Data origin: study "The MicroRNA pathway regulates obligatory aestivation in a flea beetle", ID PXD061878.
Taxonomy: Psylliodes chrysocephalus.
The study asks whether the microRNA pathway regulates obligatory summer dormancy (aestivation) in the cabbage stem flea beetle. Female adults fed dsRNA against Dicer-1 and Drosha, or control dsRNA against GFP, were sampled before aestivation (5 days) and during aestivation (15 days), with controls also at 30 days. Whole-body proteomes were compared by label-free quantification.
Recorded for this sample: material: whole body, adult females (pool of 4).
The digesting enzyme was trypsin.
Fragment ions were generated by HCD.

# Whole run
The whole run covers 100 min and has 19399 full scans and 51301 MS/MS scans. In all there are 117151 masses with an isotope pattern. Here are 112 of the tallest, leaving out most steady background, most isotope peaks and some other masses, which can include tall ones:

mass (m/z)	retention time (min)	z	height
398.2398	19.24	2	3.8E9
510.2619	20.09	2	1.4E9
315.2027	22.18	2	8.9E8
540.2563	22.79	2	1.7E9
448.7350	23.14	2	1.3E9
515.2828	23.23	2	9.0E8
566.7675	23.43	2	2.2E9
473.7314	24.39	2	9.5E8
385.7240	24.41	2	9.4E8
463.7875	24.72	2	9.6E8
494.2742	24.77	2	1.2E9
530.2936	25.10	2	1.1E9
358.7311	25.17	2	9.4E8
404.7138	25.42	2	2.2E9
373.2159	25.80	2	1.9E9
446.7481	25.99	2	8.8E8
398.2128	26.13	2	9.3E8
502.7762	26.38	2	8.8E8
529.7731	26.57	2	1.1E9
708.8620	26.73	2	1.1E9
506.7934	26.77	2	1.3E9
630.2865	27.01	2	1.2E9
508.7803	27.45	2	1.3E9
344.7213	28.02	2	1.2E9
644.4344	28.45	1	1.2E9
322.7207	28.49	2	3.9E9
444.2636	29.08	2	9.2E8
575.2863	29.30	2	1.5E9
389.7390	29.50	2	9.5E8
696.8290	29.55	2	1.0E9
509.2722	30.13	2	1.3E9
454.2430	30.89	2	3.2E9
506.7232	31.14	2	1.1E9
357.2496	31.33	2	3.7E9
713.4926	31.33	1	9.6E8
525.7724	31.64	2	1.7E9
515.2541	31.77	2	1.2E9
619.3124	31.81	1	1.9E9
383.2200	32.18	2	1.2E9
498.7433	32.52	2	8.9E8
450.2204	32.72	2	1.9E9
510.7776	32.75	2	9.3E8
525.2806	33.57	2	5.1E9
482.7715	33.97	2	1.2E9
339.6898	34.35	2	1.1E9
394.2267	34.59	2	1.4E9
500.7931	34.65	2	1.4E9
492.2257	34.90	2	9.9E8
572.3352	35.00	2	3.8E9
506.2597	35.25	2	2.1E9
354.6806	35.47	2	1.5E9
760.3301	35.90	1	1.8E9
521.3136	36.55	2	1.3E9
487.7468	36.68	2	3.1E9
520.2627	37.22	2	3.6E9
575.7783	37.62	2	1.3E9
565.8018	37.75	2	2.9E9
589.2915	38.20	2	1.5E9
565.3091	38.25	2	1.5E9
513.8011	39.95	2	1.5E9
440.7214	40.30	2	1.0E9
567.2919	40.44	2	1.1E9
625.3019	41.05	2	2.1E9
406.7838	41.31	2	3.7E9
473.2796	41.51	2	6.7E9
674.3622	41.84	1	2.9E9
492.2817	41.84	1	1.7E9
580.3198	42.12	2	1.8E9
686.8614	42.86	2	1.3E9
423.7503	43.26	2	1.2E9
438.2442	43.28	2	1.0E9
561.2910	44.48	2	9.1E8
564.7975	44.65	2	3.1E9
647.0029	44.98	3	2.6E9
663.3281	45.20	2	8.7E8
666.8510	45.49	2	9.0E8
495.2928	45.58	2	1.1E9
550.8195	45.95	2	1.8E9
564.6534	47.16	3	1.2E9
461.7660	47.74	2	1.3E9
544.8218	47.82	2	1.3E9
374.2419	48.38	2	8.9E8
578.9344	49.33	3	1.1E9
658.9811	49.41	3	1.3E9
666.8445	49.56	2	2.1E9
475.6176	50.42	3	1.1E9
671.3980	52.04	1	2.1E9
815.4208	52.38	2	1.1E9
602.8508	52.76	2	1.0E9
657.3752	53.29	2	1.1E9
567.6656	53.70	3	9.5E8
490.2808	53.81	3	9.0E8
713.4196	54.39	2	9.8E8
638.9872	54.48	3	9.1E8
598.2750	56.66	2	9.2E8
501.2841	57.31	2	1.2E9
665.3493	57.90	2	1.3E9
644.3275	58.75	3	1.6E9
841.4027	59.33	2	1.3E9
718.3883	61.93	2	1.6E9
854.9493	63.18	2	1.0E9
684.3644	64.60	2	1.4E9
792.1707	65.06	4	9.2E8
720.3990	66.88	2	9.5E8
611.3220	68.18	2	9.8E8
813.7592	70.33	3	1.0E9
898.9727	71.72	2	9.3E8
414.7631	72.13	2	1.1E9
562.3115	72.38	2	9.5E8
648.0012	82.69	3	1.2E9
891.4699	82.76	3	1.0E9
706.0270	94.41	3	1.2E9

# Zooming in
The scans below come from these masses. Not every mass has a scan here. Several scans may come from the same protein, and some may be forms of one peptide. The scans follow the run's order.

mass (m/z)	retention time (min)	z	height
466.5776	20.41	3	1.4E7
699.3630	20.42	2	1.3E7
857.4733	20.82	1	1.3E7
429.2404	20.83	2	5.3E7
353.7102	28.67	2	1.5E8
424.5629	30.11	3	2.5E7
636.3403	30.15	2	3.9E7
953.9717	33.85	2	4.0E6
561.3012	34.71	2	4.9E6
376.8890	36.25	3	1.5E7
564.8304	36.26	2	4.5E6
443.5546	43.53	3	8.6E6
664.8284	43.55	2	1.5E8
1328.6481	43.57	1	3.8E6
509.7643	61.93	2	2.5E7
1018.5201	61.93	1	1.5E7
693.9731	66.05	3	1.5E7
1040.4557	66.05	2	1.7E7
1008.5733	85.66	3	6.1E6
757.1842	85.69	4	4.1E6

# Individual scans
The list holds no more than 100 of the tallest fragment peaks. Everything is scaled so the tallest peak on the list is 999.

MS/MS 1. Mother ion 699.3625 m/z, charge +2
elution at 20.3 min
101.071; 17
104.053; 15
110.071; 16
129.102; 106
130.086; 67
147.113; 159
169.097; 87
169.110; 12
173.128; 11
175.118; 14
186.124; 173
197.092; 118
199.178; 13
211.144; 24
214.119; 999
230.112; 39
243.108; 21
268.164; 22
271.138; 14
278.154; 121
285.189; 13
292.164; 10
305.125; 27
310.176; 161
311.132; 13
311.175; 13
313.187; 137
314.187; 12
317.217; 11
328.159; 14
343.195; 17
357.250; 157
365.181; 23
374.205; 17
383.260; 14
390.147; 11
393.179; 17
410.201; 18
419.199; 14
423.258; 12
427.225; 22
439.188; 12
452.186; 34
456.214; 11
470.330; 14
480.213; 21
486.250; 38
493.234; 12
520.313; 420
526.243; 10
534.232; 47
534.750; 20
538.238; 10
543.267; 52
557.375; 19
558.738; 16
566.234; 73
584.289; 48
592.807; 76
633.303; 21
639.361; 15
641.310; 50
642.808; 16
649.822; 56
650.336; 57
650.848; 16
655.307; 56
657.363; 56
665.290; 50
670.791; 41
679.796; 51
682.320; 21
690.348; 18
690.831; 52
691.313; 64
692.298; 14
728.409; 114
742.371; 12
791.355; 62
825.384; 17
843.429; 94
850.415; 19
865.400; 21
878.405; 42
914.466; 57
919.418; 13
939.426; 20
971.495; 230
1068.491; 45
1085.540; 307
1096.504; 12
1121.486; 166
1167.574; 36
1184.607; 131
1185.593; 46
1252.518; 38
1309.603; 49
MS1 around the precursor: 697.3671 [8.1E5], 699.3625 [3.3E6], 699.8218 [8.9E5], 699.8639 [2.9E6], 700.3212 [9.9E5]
Assigned peaks:
y1 147.113
y2 310.176
y3 423.258
y4 520.313
y5 657.363
y6 728.409
y7 843.429
y8 914.466
y9 971.495
y9^2+ 486.250
y10 1085.540
y10^2+ 543.267
y11 1184.607
y11^2+ 592.807
y12^2+ 649.822
b2 214.119
b3 313.187
b4 427.225
b9 878.405
y1-H2O 129.102
y1-NH3 130.086
y2-H2O 292.164
y11-NH3 1167.574
y11-NH3^2+ 584.289
y12-NH3^2+ 641.310
b2-NH3 197.092
b4-NH3 410.201
a2 186.124
a3 285.189
a9 850.415
prec-H2O^2+ 690.348
int. PL 211.144
int. NGA 243.108
int. VNG 271.138
int. NVN 328.159
int. PLY 374.205
immonium H 110.071
First choice: VNVNGADAHPLYK
Certainty: firm, 99%
Source protein: Glutathione peroxidase (PSYICH_LOCUS2376, A0A9P0CMV6)
Probably mixed in: RFDDSAVQSDMK (2+), giving y2 278.154, y3 393.179, y4 480.213, b4 534.232, b6 692.298, b10 1121.486, b11 1252.518

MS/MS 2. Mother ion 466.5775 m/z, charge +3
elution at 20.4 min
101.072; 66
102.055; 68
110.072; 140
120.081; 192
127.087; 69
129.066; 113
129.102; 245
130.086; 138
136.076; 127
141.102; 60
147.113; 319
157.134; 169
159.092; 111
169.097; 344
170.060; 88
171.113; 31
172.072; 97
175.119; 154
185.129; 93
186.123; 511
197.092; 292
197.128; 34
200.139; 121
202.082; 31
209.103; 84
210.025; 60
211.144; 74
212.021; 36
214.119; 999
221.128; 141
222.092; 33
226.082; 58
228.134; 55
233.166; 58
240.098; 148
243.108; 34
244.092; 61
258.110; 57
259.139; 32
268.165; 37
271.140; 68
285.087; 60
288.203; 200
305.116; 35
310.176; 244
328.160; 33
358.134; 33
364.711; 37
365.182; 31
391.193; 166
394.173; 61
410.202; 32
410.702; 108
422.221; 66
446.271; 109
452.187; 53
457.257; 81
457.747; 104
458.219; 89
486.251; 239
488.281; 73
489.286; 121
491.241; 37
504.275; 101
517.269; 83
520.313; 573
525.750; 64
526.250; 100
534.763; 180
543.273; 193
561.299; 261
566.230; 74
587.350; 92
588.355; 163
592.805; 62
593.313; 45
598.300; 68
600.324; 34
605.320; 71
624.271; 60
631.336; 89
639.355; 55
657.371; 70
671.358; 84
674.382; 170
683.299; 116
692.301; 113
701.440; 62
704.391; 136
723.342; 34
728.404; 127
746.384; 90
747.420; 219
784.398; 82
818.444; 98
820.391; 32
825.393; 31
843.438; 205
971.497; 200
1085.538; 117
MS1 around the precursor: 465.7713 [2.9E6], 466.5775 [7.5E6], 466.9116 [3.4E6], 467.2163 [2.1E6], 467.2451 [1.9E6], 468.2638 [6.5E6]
Same neutral mass as scan 1, in a different charge state and at about the same time. Shared peaks include that scan's y5, y6, y7, y9, y9^2+, y10, y10^2+ and y11^2+.
Assigned peaks:
y1 147.113
y2 310.176
y4 520.313
y5 657.371
y6 728.404
y6^2+ 364.711
y7 843.438
y7^2+ 422.221
y9 971.497
y9^2+ 486.251
y10 1085.538
y10^2+ 543.273
y11^2+ 592.805
b2 214.119
y1-H2O 129.102
y1-NH3 130.086
y10-NH3^2+ 534.763
b2-NH3 197.092
b4-NH3 410.202
b8-H2O 723.342
a2 186.123
int. GA-CO 101.072
int. GA 129.066
int. NG 172.072
int. AH 209.103
int. PL 211.144
int. NGA 243.108
int. GAD 244.092
int. ADA 258.110
int. VNG 271.140
int. NVN 328.160
int. NGAD 358.134
immonium H 110.072
immonium Y 136.076
First choice: VNVNGADAHPLYK
Certainty: firm, 99%
Source protein: Glutathione peroxidase (PSYICH_LOCUS2376, A0A9P0CMV6)

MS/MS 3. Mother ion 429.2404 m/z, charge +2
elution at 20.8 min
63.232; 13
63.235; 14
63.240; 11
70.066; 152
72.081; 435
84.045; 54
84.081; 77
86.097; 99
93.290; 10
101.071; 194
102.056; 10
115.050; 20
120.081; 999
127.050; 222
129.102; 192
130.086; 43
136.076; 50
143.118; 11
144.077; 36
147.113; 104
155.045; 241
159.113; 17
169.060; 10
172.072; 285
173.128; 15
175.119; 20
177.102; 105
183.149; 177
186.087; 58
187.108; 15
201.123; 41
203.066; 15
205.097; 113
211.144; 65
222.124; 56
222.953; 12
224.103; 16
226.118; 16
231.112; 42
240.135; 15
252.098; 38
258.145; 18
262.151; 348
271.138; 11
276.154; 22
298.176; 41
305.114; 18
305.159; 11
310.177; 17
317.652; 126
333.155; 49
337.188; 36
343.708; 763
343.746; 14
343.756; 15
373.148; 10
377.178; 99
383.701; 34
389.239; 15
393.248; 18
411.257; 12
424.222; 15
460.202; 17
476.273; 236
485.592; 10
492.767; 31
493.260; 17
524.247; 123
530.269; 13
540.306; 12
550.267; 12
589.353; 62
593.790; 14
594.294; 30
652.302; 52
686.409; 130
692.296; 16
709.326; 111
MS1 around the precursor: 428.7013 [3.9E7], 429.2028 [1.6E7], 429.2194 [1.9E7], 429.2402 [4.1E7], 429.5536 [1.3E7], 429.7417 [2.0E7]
Assigned peaks:
y1 147.113
y2 276.154
y3 389.239
y4 476.273
y5 589.353
y6 686.409
y6^2+ 343.708
b2 172.072
y1-H2O 129.102
y1-NH3 130.086
y2-H2O 258.145
b2-NH3 155.045
b3-NH3 252.098
a2 144.077
int. PIS 298.176
int. PISL 411.257
int. PISLE 540.306
immonium P 70.066
immonium E-H2O 84.045
immonium K-NH3 84.081
immonium L/I 86.097
immonium E 102.056
First choice: GNPISLEK
Certainty: firm, 99%
Source protein: Glutathione peroxidase (PSYICH_LOCUS2376, A0A9P0CMV6)
Probably mixed in: FGQFDSR (2+), giving y1 175.119, b2 205.097, y2 262.151, b3 333.155, y3 377.178, y4 524.247, y5 652.302, y6 709.326

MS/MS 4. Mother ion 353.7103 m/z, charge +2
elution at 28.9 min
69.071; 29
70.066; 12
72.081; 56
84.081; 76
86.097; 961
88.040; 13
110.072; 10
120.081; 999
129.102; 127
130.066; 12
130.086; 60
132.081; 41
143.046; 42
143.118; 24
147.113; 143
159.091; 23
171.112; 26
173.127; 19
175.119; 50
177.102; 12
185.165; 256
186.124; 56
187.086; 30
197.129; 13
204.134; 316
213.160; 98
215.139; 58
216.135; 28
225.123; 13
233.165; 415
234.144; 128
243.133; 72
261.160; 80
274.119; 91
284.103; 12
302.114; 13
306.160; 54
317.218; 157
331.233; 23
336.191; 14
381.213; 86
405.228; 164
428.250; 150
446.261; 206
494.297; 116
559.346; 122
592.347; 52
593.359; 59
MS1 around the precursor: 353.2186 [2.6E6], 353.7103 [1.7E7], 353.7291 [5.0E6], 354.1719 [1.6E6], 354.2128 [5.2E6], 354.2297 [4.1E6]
Assigned peaks:
y1 147.113
y2 204.134
y3 317.218
b2 216.135
y1-H2O 129.102
y1-NH3 130.086
y2-H2O 186.124
b4-NH3^2+ 187.086
immonium K-NH3 84.081
immonium L/I 86.097
First choice: KSSSIGK
Certainty: tentative, 40%
Source protein: Uncharacterized protein (PSYICH_LOCUS2159, A0A9P0CKA8), if the peptide is right

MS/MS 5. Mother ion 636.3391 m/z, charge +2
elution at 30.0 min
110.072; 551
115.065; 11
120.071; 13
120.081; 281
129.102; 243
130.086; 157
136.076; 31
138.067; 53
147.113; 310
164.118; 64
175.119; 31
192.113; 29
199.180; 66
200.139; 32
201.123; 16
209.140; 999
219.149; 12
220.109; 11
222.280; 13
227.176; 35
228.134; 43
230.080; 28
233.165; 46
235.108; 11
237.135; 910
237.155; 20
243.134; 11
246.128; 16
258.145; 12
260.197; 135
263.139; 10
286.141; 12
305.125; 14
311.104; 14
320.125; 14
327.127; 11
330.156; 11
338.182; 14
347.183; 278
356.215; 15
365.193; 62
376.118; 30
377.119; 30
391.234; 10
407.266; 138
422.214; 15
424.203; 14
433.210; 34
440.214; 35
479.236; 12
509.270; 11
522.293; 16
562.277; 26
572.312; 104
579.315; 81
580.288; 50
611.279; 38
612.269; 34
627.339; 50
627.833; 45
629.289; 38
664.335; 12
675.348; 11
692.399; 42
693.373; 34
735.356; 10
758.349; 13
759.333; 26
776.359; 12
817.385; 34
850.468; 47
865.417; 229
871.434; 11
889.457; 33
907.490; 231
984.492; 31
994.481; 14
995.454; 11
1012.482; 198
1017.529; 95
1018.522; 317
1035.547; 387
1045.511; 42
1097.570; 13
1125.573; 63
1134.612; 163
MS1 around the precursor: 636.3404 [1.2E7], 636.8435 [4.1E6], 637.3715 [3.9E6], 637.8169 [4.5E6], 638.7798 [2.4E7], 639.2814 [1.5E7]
Assigned peaks:
y1 147.113
y2 260.197
y3 407.266
y4 522.293
y5 579.315
y6 692.399
y8 850.468
y9 907.490
y10 1035.547
y11 1134.612
b2 237.135
b3 365.193
b4 422.214
b5 479.236
b6 580.288
b7 693.373
b9 865.417
b9^2+ 433.210
b10 1012.482
b11 1125.573
y1-H2O 129.102
y1-NH3 130.086
y10-H2O 1017.529
y10-NH3 1018.522
y10-H2O^2+ 509.270
b6-H2O 562.277
b7-H2O^2+ 338.182
b9-H2O^2+ 424.203
b10-H2O 994.481
b10-NH3 995.454
a2 209.140
a10 984.492
a11 1097.570
prec-H2O^2+ 627.339
prec-NH3^2+ 627.833
int. VQ-CO 200.139
int. VQ 228.134
int. LGD 286.141
int. GDF 320.125
immonium H 110.072
immonium F 120.081
First choice: HVQGGTLGDFIK
Certainty: firm, 99%
Source protein: Glutathione peroxidase (PSYICH_LOCUS2376, A0A9P0CMV6)

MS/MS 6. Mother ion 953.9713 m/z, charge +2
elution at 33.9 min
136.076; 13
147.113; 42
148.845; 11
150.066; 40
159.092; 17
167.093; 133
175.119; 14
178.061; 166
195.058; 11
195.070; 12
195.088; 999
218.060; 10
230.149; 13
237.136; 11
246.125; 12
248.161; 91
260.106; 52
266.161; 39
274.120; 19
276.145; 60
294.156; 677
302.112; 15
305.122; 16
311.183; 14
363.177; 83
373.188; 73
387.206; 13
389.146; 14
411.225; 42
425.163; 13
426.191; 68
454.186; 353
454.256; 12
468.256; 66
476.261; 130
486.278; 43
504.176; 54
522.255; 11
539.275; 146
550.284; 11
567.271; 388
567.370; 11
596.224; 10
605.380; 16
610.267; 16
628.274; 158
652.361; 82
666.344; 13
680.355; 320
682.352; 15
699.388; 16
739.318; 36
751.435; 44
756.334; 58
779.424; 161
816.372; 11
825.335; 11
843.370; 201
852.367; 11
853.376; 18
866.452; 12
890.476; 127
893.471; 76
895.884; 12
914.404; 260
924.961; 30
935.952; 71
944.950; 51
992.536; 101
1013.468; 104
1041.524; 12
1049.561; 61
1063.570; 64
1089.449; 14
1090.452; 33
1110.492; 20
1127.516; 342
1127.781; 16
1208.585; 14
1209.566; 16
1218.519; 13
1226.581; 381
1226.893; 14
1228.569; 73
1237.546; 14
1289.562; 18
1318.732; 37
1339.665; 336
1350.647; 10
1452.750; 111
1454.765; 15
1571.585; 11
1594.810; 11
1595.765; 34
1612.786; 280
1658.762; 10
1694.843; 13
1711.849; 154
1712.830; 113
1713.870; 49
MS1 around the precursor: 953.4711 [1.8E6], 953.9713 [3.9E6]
Assigned peaks:
y1 147.113
y2 248.161
y3 411.225
y5 628.274
y6 756.334
y7 843.370
y8 914.404
y9 1013.468
y10 1127.516
y11 1226.581
y12 1339.665
y13 1452.750
y14 1612.786
y15 1711.849
y16^2+ 924.961
b2 195.088
b3 294.156
b4 454.186
b5 567.271
b6 680.355
b7 779.424
b8 893.471
b9 992.536
b10 1063.570
b15 1658.762
y2-H2O 230.149
y5-H2O 610.267
y10-NH3 1110.492
y11-H2O 1208.585
y11-NH3 1209.566
y14-NH3 1595.765
b3-H2O 276.145
a2 167.093
a3 266.161
a4 426.191
a5 539.275
a6 652.361
prec-NH3^2+ 944.950
int. C(cam)G 218.060
int. HV 237.136
int. C(cam)I-CO 246.125
int. VC(cam) 260.106
int. C(cam)I 274.120
int. VC(cam)I 373.188
int. C(cam)II 387.206
int. VC(cam)II 486.278
immonium Y 136.076
First choice: GHVC(cam)IIVNVASQC(cam)GYTK selected as M+1
Certainty: firm, 99%
Source protein: Glutathione peroxidase (PSYICH_LOCUS2376, A0A9P0CMV6)

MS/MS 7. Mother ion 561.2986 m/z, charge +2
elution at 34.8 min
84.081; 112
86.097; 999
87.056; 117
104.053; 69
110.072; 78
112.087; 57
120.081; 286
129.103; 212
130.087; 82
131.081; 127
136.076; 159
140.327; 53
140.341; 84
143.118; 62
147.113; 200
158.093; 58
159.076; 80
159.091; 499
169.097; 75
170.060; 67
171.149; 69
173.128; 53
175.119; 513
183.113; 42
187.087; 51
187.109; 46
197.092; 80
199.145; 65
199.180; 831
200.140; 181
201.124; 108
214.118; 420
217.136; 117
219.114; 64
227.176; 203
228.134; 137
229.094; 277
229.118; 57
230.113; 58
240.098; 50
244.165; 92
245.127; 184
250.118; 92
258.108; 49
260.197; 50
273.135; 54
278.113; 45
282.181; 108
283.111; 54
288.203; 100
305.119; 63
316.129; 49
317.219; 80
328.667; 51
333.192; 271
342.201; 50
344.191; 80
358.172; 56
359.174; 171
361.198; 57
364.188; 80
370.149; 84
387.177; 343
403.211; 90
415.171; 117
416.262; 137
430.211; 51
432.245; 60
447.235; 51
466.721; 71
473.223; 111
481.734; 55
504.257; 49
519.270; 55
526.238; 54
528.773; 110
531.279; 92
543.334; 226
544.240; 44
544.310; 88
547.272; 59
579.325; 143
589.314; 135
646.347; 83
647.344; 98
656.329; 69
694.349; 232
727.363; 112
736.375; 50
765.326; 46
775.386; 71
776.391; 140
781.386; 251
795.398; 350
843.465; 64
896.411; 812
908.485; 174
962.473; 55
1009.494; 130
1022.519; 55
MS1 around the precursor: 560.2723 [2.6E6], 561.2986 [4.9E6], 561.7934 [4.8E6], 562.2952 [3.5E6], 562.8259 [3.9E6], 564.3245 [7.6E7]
Assigned peaks:
y1 175.119
y2 288.203
y3 416.262
y4 579.325
y5 694.349
y6 795.398
y7 908.485
y8 1022.519
b2 214.118
y1-NH3 158.093
b2-NH3 197.092
immonium L/I 86.097
immonium N 87.056
immonium R-NH3 112.087
immonium Y 136.076
First choice: VNITDYQIR
Certainty: good, 90%
Source protein: Deoxyhypusine hydroxylase (PSYICH_LOCUS9256, A0A9P0CU96)

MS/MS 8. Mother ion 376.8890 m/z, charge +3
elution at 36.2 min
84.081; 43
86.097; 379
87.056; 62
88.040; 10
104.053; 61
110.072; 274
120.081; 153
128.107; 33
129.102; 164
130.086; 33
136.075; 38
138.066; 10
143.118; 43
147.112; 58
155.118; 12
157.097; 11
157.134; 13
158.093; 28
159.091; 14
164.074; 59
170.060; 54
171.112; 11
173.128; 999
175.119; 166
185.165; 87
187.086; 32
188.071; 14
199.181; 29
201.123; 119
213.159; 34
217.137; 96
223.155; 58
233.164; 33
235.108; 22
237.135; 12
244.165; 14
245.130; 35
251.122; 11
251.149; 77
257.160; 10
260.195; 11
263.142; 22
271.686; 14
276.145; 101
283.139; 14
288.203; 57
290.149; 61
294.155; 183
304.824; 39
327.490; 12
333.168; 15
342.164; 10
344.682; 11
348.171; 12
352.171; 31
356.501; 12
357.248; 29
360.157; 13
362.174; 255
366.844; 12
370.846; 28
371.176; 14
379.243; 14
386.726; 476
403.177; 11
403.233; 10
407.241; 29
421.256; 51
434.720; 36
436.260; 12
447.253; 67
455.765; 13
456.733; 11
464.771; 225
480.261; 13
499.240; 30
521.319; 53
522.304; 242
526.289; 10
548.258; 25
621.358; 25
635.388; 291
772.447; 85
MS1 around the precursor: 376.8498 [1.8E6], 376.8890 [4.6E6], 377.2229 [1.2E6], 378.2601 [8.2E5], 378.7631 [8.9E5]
Assigned peaks:
y1 175.119
y3 421.256
y4 522.304
y5 635.388
y6 772.447
y6^2+ 386.726
y7^2+ 436.260
y8^2+ 464.771
y9^2+ 521.319
b2 201.123
y1-NH3 158.093
y2-NH3 257.160
y8-H2O^2+ 455.765
a2 173.128
int. GV-CO 129.102
int. LG-CO 143.118
int. GV 157.097
int. LG 171.112
int. HL-CO 223.155
int. VH 237.135
int. HL 251.149
int. GVH 294.155
int. LGVH 407.241
immonium L/I 86.097
immonium H 110.072
immonium F 120.081
First choice: SLGVHLTFVR
Certainty: firm, 99%
Source protein: Arf-GAP domain-containing protein (PSYICH_LOCUS1808, A0A9P0CFX8)

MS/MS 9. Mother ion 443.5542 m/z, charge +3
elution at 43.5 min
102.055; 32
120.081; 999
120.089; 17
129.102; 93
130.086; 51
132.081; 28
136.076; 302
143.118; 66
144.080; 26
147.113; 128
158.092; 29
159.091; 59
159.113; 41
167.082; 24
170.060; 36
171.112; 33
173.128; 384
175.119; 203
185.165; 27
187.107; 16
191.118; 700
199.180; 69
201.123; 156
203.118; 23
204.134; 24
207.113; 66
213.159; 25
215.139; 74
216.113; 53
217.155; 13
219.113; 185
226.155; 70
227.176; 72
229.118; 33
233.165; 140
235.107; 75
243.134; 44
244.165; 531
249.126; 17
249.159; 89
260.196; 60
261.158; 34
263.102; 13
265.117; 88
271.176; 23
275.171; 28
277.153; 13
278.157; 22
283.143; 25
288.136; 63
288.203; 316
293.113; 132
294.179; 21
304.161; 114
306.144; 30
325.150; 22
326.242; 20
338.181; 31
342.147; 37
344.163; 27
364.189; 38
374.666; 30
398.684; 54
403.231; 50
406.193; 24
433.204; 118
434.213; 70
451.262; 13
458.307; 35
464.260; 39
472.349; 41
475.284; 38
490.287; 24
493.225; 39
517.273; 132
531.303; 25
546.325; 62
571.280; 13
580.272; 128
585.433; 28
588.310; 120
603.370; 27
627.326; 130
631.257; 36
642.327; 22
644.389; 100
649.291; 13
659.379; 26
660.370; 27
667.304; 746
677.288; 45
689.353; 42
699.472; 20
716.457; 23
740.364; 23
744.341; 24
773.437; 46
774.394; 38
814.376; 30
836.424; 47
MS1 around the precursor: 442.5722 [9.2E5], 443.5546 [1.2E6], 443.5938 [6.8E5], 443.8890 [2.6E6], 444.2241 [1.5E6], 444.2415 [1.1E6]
Assigned peaks:
y1 175.119
y2 288.203
y3 403.231
y4 517.273
y5 588.310
y6 689.353
y7 836.424
b2 201.123
b3 364.189
b4 493.225
y1-NH3 158.092
y2-NH3 271.176
y5-NH3 571.280
a2 173.128
immonium E 102.055
immonium F 120.081
immonium Y 136.076
First choice: SIYEFTANDIR
Certainty: firm, 99%
Source protein: Glutathione peroxidase (PSYICH_LOCUS2376, A0A9P0CMV6)

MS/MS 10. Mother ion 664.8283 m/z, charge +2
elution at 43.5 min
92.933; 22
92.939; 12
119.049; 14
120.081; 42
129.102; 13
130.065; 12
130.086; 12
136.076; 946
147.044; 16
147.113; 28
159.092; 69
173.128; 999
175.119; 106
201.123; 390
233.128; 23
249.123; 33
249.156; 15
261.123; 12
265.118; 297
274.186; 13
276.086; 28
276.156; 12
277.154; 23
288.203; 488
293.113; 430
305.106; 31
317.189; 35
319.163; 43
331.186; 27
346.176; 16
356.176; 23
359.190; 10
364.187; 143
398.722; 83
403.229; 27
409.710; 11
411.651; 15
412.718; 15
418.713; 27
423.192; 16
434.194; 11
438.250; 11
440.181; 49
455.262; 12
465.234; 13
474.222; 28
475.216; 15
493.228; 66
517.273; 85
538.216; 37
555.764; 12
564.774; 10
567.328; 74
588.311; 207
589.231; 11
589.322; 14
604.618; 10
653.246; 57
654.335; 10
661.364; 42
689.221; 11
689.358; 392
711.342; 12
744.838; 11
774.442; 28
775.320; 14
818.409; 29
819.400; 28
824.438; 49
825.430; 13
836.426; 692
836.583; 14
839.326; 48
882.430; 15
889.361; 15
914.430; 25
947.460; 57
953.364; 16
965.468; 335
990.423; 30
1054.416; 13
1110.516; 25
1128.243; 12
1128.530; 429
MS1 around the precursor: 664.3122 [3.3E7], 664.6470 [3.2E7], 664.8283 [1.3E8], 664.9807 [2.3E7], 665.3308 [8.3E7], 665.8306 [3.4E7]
Same neutral mass as scan 9, in a different charge state and at about the same time. The peaks in common include that scan's b4, y1, y2, y3, y4, y5, y6 and y7.
Assigned peaks:
y1 175.119
y2 288.203
y3 403.229
y4 517.273
y5 588.311
y6 689.358
y7 836.426
y7^2+ 418.713
y8 965.468
y9 1128.530
y9^2+ 564.774
b2 201.123
b3 364.187
b4 493.228
y7-H2O 818.409
y7-NH3 819.400
y7-H2O^2+ 409.710
y8-H2O 947.460
y9-H2O 1110.516
y9-H2O^2+ 555.764
b3-H2O 346.176
b4-H2O 475.216
a2 173.128
a4 465.234
int. FT 249.123
int. YE-CO 265.118
int. IY 277.154
int. YE 293.113
int. YEF 440.181
immonium F 120.081
immonium Y 136.076
First choice: SIYEFTANDIR
Certainty: firm, 99%
Source protein: Glutathione peroxidase (PSYICH_LOCUS2376, A0A9P0CMV6)

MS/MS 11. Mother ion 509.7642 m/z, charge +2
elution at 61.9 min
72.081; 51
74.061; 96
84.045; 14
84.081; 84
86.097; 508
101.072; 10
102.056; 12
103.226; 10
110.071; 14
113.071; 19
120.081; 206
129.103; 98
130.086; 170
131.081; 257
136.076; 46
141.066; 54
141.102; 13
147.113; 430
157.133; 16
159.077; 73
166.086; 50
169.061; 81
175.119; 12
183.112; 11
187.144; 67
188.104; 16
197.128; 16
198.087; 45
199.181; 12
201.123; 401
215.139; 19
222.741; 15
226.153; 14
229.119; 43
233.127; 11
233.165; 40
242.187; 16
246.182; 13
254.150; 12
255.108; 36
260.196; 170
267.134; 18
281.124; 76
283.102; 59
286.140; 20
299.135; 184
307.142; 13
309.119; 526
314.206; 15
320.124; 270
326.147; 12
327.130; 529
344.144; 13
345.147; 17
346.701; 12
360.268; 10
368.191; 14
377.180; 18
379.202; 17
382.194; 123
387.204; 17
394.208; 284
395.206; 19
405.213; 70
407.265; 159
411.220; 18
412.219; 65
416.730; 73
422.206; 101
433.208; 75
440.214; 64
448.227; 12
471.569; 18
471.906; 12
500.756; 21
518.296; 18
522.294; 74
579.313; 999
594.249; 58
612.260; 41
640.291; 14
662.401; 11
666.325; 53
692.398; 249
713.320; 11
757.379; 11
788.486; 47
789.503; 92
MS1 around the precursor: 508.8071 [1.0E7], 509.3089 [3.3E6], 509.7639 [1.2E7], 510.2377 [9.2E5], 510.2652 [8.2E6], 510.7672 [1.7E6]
Compared with scan 5, this peptide measures about 253.15 Da lighter. Recurring here: that scan's y1, y2, y3, y4, y5 and y6. Moved by the same mass: that scan's b4 to 169.061 (b2 here), b6 to 327.130 (b4 here), b7 to 440.214 (b5 here), b9 to 612.260 (b7 here).
Assigned peaks:
y1 147.113
y2 260.196
y3 407.265
y4 522.294
y5 579.313
y6 692.398
y6^2+ 346.701
b2 169.061
b4 327.130
b5 440.214
b7 612.260
y1-H2O 129.103
y1-NH3 130.086
y2-H2O 242.187
y8-H2O^2+ 416.730
b4-H2O 309.119
b5-H2O 422.206
b7-H2O 594.249
a1 84.045
a2 141.066
a3 198.087
a4 299.135
a5 412.219
prec-H2O^2+ 500.756
int. GT-CO 131.081
int. GT 159.077
int. TL-CO 187.144
int. TL-H2O 197.128
int. TL 215.139
int. LGD 286.140
int. GDF 320.124
int. LGDF 433.208
immonium T 74.061
immonium K-NH3 84.081
immonium L/I 86.097
immonium Q 101.072
immonium F 120.081
First choice: (pyro)-QGGTLGDFIK
Certainty: firm, 99%
Source protein: Glutathione peroxidase (PSYICH_LOCUS2376, A0A9P0CMV6)

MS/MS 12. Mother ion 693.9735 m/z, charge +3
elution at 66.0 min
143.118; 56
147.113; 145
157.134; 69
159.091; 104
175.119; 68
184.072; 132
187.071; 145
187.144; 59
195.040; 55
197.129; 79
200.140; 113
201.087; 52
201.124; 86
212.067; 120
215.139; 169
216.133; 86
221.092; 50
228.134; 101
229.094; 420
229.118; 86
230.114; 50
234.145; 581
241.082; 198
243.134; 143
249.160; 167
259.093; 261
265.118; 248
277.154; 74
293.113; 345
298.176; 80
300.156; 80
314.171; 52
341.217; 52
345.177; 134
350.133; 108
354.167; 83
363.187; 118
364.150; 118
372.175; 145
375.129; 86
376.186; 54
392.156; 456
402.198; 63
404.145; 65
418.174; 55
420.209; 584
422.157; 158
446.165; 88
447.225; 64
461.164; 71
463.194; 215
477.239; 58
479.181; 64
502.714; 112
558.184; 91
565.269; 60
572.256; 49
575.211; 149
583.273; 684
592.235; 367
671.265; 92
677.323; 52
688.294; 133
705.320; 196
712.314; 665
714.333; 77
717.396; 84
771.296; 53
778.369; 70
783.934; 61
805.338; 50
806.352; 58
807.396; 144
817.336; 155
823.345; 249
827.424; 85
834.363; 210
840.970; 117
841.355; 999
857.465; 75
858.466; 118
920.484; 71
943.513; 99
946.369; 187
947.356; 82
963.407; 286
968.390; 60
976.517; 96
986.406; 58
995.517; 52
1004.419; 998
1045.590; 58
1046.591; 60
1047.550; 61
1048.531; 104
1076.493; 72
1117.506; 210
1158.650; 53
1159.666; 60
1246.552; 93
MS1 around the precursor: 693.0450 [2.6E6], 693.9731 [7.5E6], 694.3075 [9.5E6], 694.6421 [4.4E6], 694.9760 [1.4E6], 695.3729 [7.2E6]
Assigned peaks:
y1 147.113
y2 234.145
y3 363.187
y4 420.209
y5 583.273
y6 712.314
y7 841.355
y8 1004.419
y8^2+ 502.714
y9 1117.506
y10 1246.552
y11^2+ 688.294
b2 229.094
b3 392.156
b4 463.194
b5 592.235
b6 705.320
b7 834.363
b8 963.407
b9 1076.493
y2-H2O 216.133
y3-H2O 345.177
y4-H2O 402.198
y7-H2O 823.345
y8-H2O 986.406
b2-NH3 212.067
b3-NH3 375.129
b4-NH3 446.165
b5-NH3 575.211
b7-NH3 817.336
a6 677.323
int. GE 187.071
int. AE 201.087
int. EL-CO 215.139
int. YG 221.092
int. EE-H2O 241.082
int. EL 243.134
int. LY-CO 249.160
int. EE 259.093
int. YE-CO 265.118
int. LY 277.154
int. YE 293.113
int. AEL 314.171
int. EYG 350.133
int. ELE-H2O 354.167
int. YAE 364.150
int. ELE 372.175
int. YEE-H2O 404.145
int. YEE 422.157
int. EEYG 479.181
First choice: NNYAELEELYEEYGESK
Certainty: firm, 99%
Source protein: Glutathione peroxidase (PSYICH_LOCUS2376, A0A9P0CMV6)

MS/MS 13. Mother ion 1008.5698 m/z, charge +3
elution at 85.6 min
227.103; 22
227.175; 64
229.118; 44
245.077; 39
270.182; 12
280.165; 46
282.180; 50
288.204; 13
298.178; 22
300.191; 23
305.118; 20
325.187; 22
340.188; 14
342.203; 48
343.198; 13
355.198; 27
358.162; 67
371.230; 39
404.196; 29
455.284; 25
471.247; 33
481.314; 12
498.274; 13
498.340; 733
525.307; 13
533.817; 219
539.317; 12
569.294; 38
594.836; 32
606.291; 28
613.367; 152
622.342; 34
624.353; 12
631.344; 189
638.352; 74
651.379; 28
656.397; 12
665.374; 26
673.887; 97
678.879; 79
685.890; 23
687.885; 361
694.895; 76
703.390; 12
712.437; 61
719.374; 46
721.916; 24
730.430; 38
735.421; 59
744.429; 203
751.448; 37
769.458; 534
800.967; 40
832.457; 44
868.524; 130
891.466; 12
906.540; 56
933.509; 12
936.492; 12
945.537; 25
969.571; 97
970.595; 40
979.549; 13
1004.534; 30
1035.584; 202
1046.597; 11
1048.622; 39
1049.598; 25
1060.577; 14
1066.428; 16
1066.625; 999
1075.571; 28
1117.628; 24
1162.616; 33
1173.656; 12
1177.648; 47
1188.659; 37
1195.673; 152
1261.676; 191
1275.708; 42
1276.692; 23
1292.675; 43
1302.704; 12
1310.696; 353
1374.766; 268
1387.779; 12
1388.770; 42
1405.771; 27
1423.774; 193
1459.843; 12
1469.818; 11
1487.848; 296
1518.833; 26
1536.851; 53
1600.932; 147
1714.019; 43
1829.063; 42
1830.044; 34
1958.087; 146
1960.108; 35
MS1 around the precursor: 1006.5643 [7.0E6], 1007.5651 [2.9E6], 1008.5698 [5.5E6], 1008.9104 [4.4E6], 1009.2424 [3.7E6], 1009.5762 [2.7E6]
Assigned peaks:
y2 288.204
y4 498.340
y5 613.367
y6 712.437
y7 769.458
y8 868.524
y9 969.571
y10 1066.625
y10^2+ 533.817
y11 1195.673
y12 1310.696
y13 1423.774
y14 1536.851
b3 300.191
b4 371.230
b7 656.397
b9 906.540
b10 1035.584
b12 1261.676
b12^2+ 631.344
b13 1374.766
b13^2+ 687.885
b14 1487.848
b14^2+ 744.429
b15 1600.932
b15^2+ 800.967
b16 1714.019
b18 1958.087
b18^2+ 979.549
y4-NH3 481.314
y5-H2O^2+ 298.178
y7-H2O 751.448
y10-H2O 1048.622
y10-NH3 1049.598
y11-H2O 1177.648
y12-H2O 1292.675
y13-H2O 1405.771
y13-H2O^2+ 703.390
b3-H2O 282.180
b6-H2O 525.307
b12-H2O^2+ 622.342
b13-H2O^2+ 678.879
b14-H2O^2+ 735.421
int. EP 227.103
int. LL 227.175
int. LD 229.118
int. DE 245.077
int. PEL 340.188
int. ILD 342.203
int. SLAA 343.198
int. PTVG 355.198
int. LDE 358.162
int. LILD 455.284
int. ILDE 471.247
int. PTVGVD 569.294
First choice: VSLAATLLHEPELLILDEPTVGVDPLLR
Certainty: firm, 99%
Source protein: ABC transporter domain-containing protein (PSYICH_LOCUS1086, A0A9P0CH90)

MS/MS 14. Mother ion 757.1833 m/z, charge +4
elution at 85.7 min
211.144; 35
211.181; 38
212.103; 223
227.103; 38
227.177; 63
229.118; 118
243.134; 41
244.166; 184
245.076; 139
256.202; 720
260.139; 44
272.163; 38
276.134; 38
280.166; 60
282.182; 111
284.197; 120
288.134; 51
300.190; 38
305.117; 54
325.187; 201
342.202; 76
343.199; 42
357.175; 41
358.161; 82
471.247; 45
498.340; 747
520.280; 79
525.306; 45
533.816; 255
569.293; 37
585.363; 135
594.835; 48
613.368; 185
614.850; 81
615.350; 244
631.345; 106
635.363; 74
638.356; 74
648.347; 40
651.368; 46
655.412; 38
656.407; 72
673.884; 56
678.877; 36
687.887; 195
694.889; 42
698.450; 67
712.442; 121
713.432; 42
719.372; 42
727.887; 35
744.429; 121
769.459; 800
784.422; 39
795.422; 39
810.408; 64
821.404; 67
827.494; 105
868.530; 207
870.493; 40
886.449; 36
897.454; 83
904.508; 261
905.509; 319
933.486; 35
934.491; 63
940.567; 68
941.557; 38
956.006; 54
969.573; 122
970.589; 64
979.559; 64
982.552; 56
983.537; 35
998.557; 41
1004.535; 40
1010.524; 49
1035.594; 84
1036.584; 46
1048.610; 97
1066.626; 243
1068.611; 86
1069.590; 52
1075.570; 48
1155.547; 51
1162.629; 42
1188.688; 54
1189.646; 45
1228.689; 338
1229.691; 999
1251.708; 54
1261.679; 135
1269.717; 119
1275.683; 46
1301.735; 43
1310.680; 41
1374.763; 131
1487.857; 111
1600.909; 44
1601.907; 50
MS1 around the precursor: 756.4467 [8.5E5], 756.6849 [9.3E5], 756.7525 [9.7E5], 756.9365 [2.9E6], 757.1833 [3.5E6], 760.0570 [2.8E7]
Assigned peaks:
y4 498.340
y5 613.368
y6 712.442
y7 769.459
y8 868.530
y9 969.573
y10 1066.626
y10^2+ 533.816
y12 1310.680
b3 300.190
b7 656.407
b10 1035.594
b12 1261.679
b12^2+ 631.345
b13 1374.763
b13^2+ 687.887
b14 1487.857
b14^2+ 744.429
b18^2+ 979.559
y10-H2O 1048.610
b3-H2O 282.182
b6-H2O 525.306
b13-H2O^2+ 678.877
b20-H2O^2+ 1069.590
int. SLA 272.163
int. ILD 342.202
int. SLAA 343.199
int. LDE 358.161
int. ILDE 471.247
int. PTVGVD 569.293
First choice: VSLAATLLHEPELLILDEPTVGVDPLLR selected as M+2
Certainty: firm, 99%
Source protein: ABC transporter domain-containing protein (PSYICH_LOCUS1086, A0A9P0CH90)

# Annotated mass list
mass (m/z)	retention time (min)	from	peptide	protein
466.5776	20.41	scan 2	VNVNGADAHPLYK	Glutathione peroxidase (A0A9P0CMV6)
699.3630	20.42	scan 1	VNVNGADAHPLYK	Glutathione peroxidase (A0A9P0CMV6)
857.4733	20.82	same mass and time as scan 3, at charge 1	GNPISLEK	Glutathione peroxidase (A0A9P0CMV6)
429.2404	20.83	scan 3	GNPISLEK	Glutathione peroxidase (A0A9P0CMV6)
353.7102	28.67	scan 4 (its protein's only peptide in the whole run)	KSSSIGK (only a guess)	Uncharacterized protein (A0A9P0CKA8), if the peptide is right (rests on one peptide)
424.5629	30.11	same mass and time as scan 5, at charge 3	HVQGGTLGDFIK	Glutathione peroxidase (A0A9P0CMV6)
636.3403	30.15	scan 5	HVQGGTLGDFIK	Glutathione peroxidase (A0A9P0CMV6)
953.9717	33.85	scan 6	GHVC(cam)IIVNVASQC(cam)GYTK selected as M+1	Glutathione peroxidase (A0A9P0CMV6)
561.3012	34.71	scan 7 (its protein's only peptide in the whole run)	VNITDYQIR	Deoxyhypusine hydroxylase (A0A9P0CU96) (rests on one peptide)
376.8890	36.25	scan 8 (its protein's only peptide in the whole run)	SLGVHLTFVR	Arf-GAP domain-containing protein (A0A9P0CFX8) (rests on one peptide)
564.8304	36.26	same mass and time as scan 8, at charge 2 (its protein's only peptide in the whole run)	SLGVHLTFVR	Arf-GAP domain-containing protein (A0A9P0CFX8) (rests on one peptide)
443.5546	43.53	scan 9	SIYEFTANDIR	Glutathione peroxidase (A0A9P0CMV6)
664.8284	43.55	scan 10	SIYEFTANDIR	Glutathione peroxidase (A0A9P0CMV6)
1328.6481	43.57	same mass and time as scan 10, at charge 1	SIYEFTANDIR	Glutathione peroxidase (A0A9P0CMV6)
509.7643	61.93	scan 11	(pyro)-QGGTLGDFIK	Glutathione peroxidase (A0A9P0CMV6)
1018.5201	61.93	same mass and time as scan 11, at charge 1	(pyro)-QGGTLGDFIK	Glutathione peroxidase (A0A9P0CMV6)
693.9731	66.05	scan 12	NNYAELEELYEEYGESK	Glutathione peroxidase (A0A9P0CMV6)
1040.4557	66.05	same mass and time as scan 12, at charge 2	NNYAELEELYEEYGESK	Glutathione peroxidase (A0A9P0CMV6)
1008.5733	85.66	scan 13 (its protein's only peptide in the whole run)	VSLAATLLHEPELLILDEPTVGVDPLLR	ABC transporter domain-containing protein (A0A9P0CH90) (rests on one peptide)
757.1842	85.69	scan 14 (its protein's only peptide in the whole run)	VSLAATLLHEPELLILDEPTVGVDPLLR selected as M+2	ABC transporter domain-containing protein (A0A9P0CH90) (rests on one peptide)

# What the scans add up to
- Scans 1, 2, 3, 5, 6, 9, 10, 11 and 12: 7 peptides of Glutathione peroxidase (PSYICH_LOCUS2376, A0A9P0CMV6). These scans cover residues 58-76, 79-112, 152-164 and 168-179 of its 216 residues.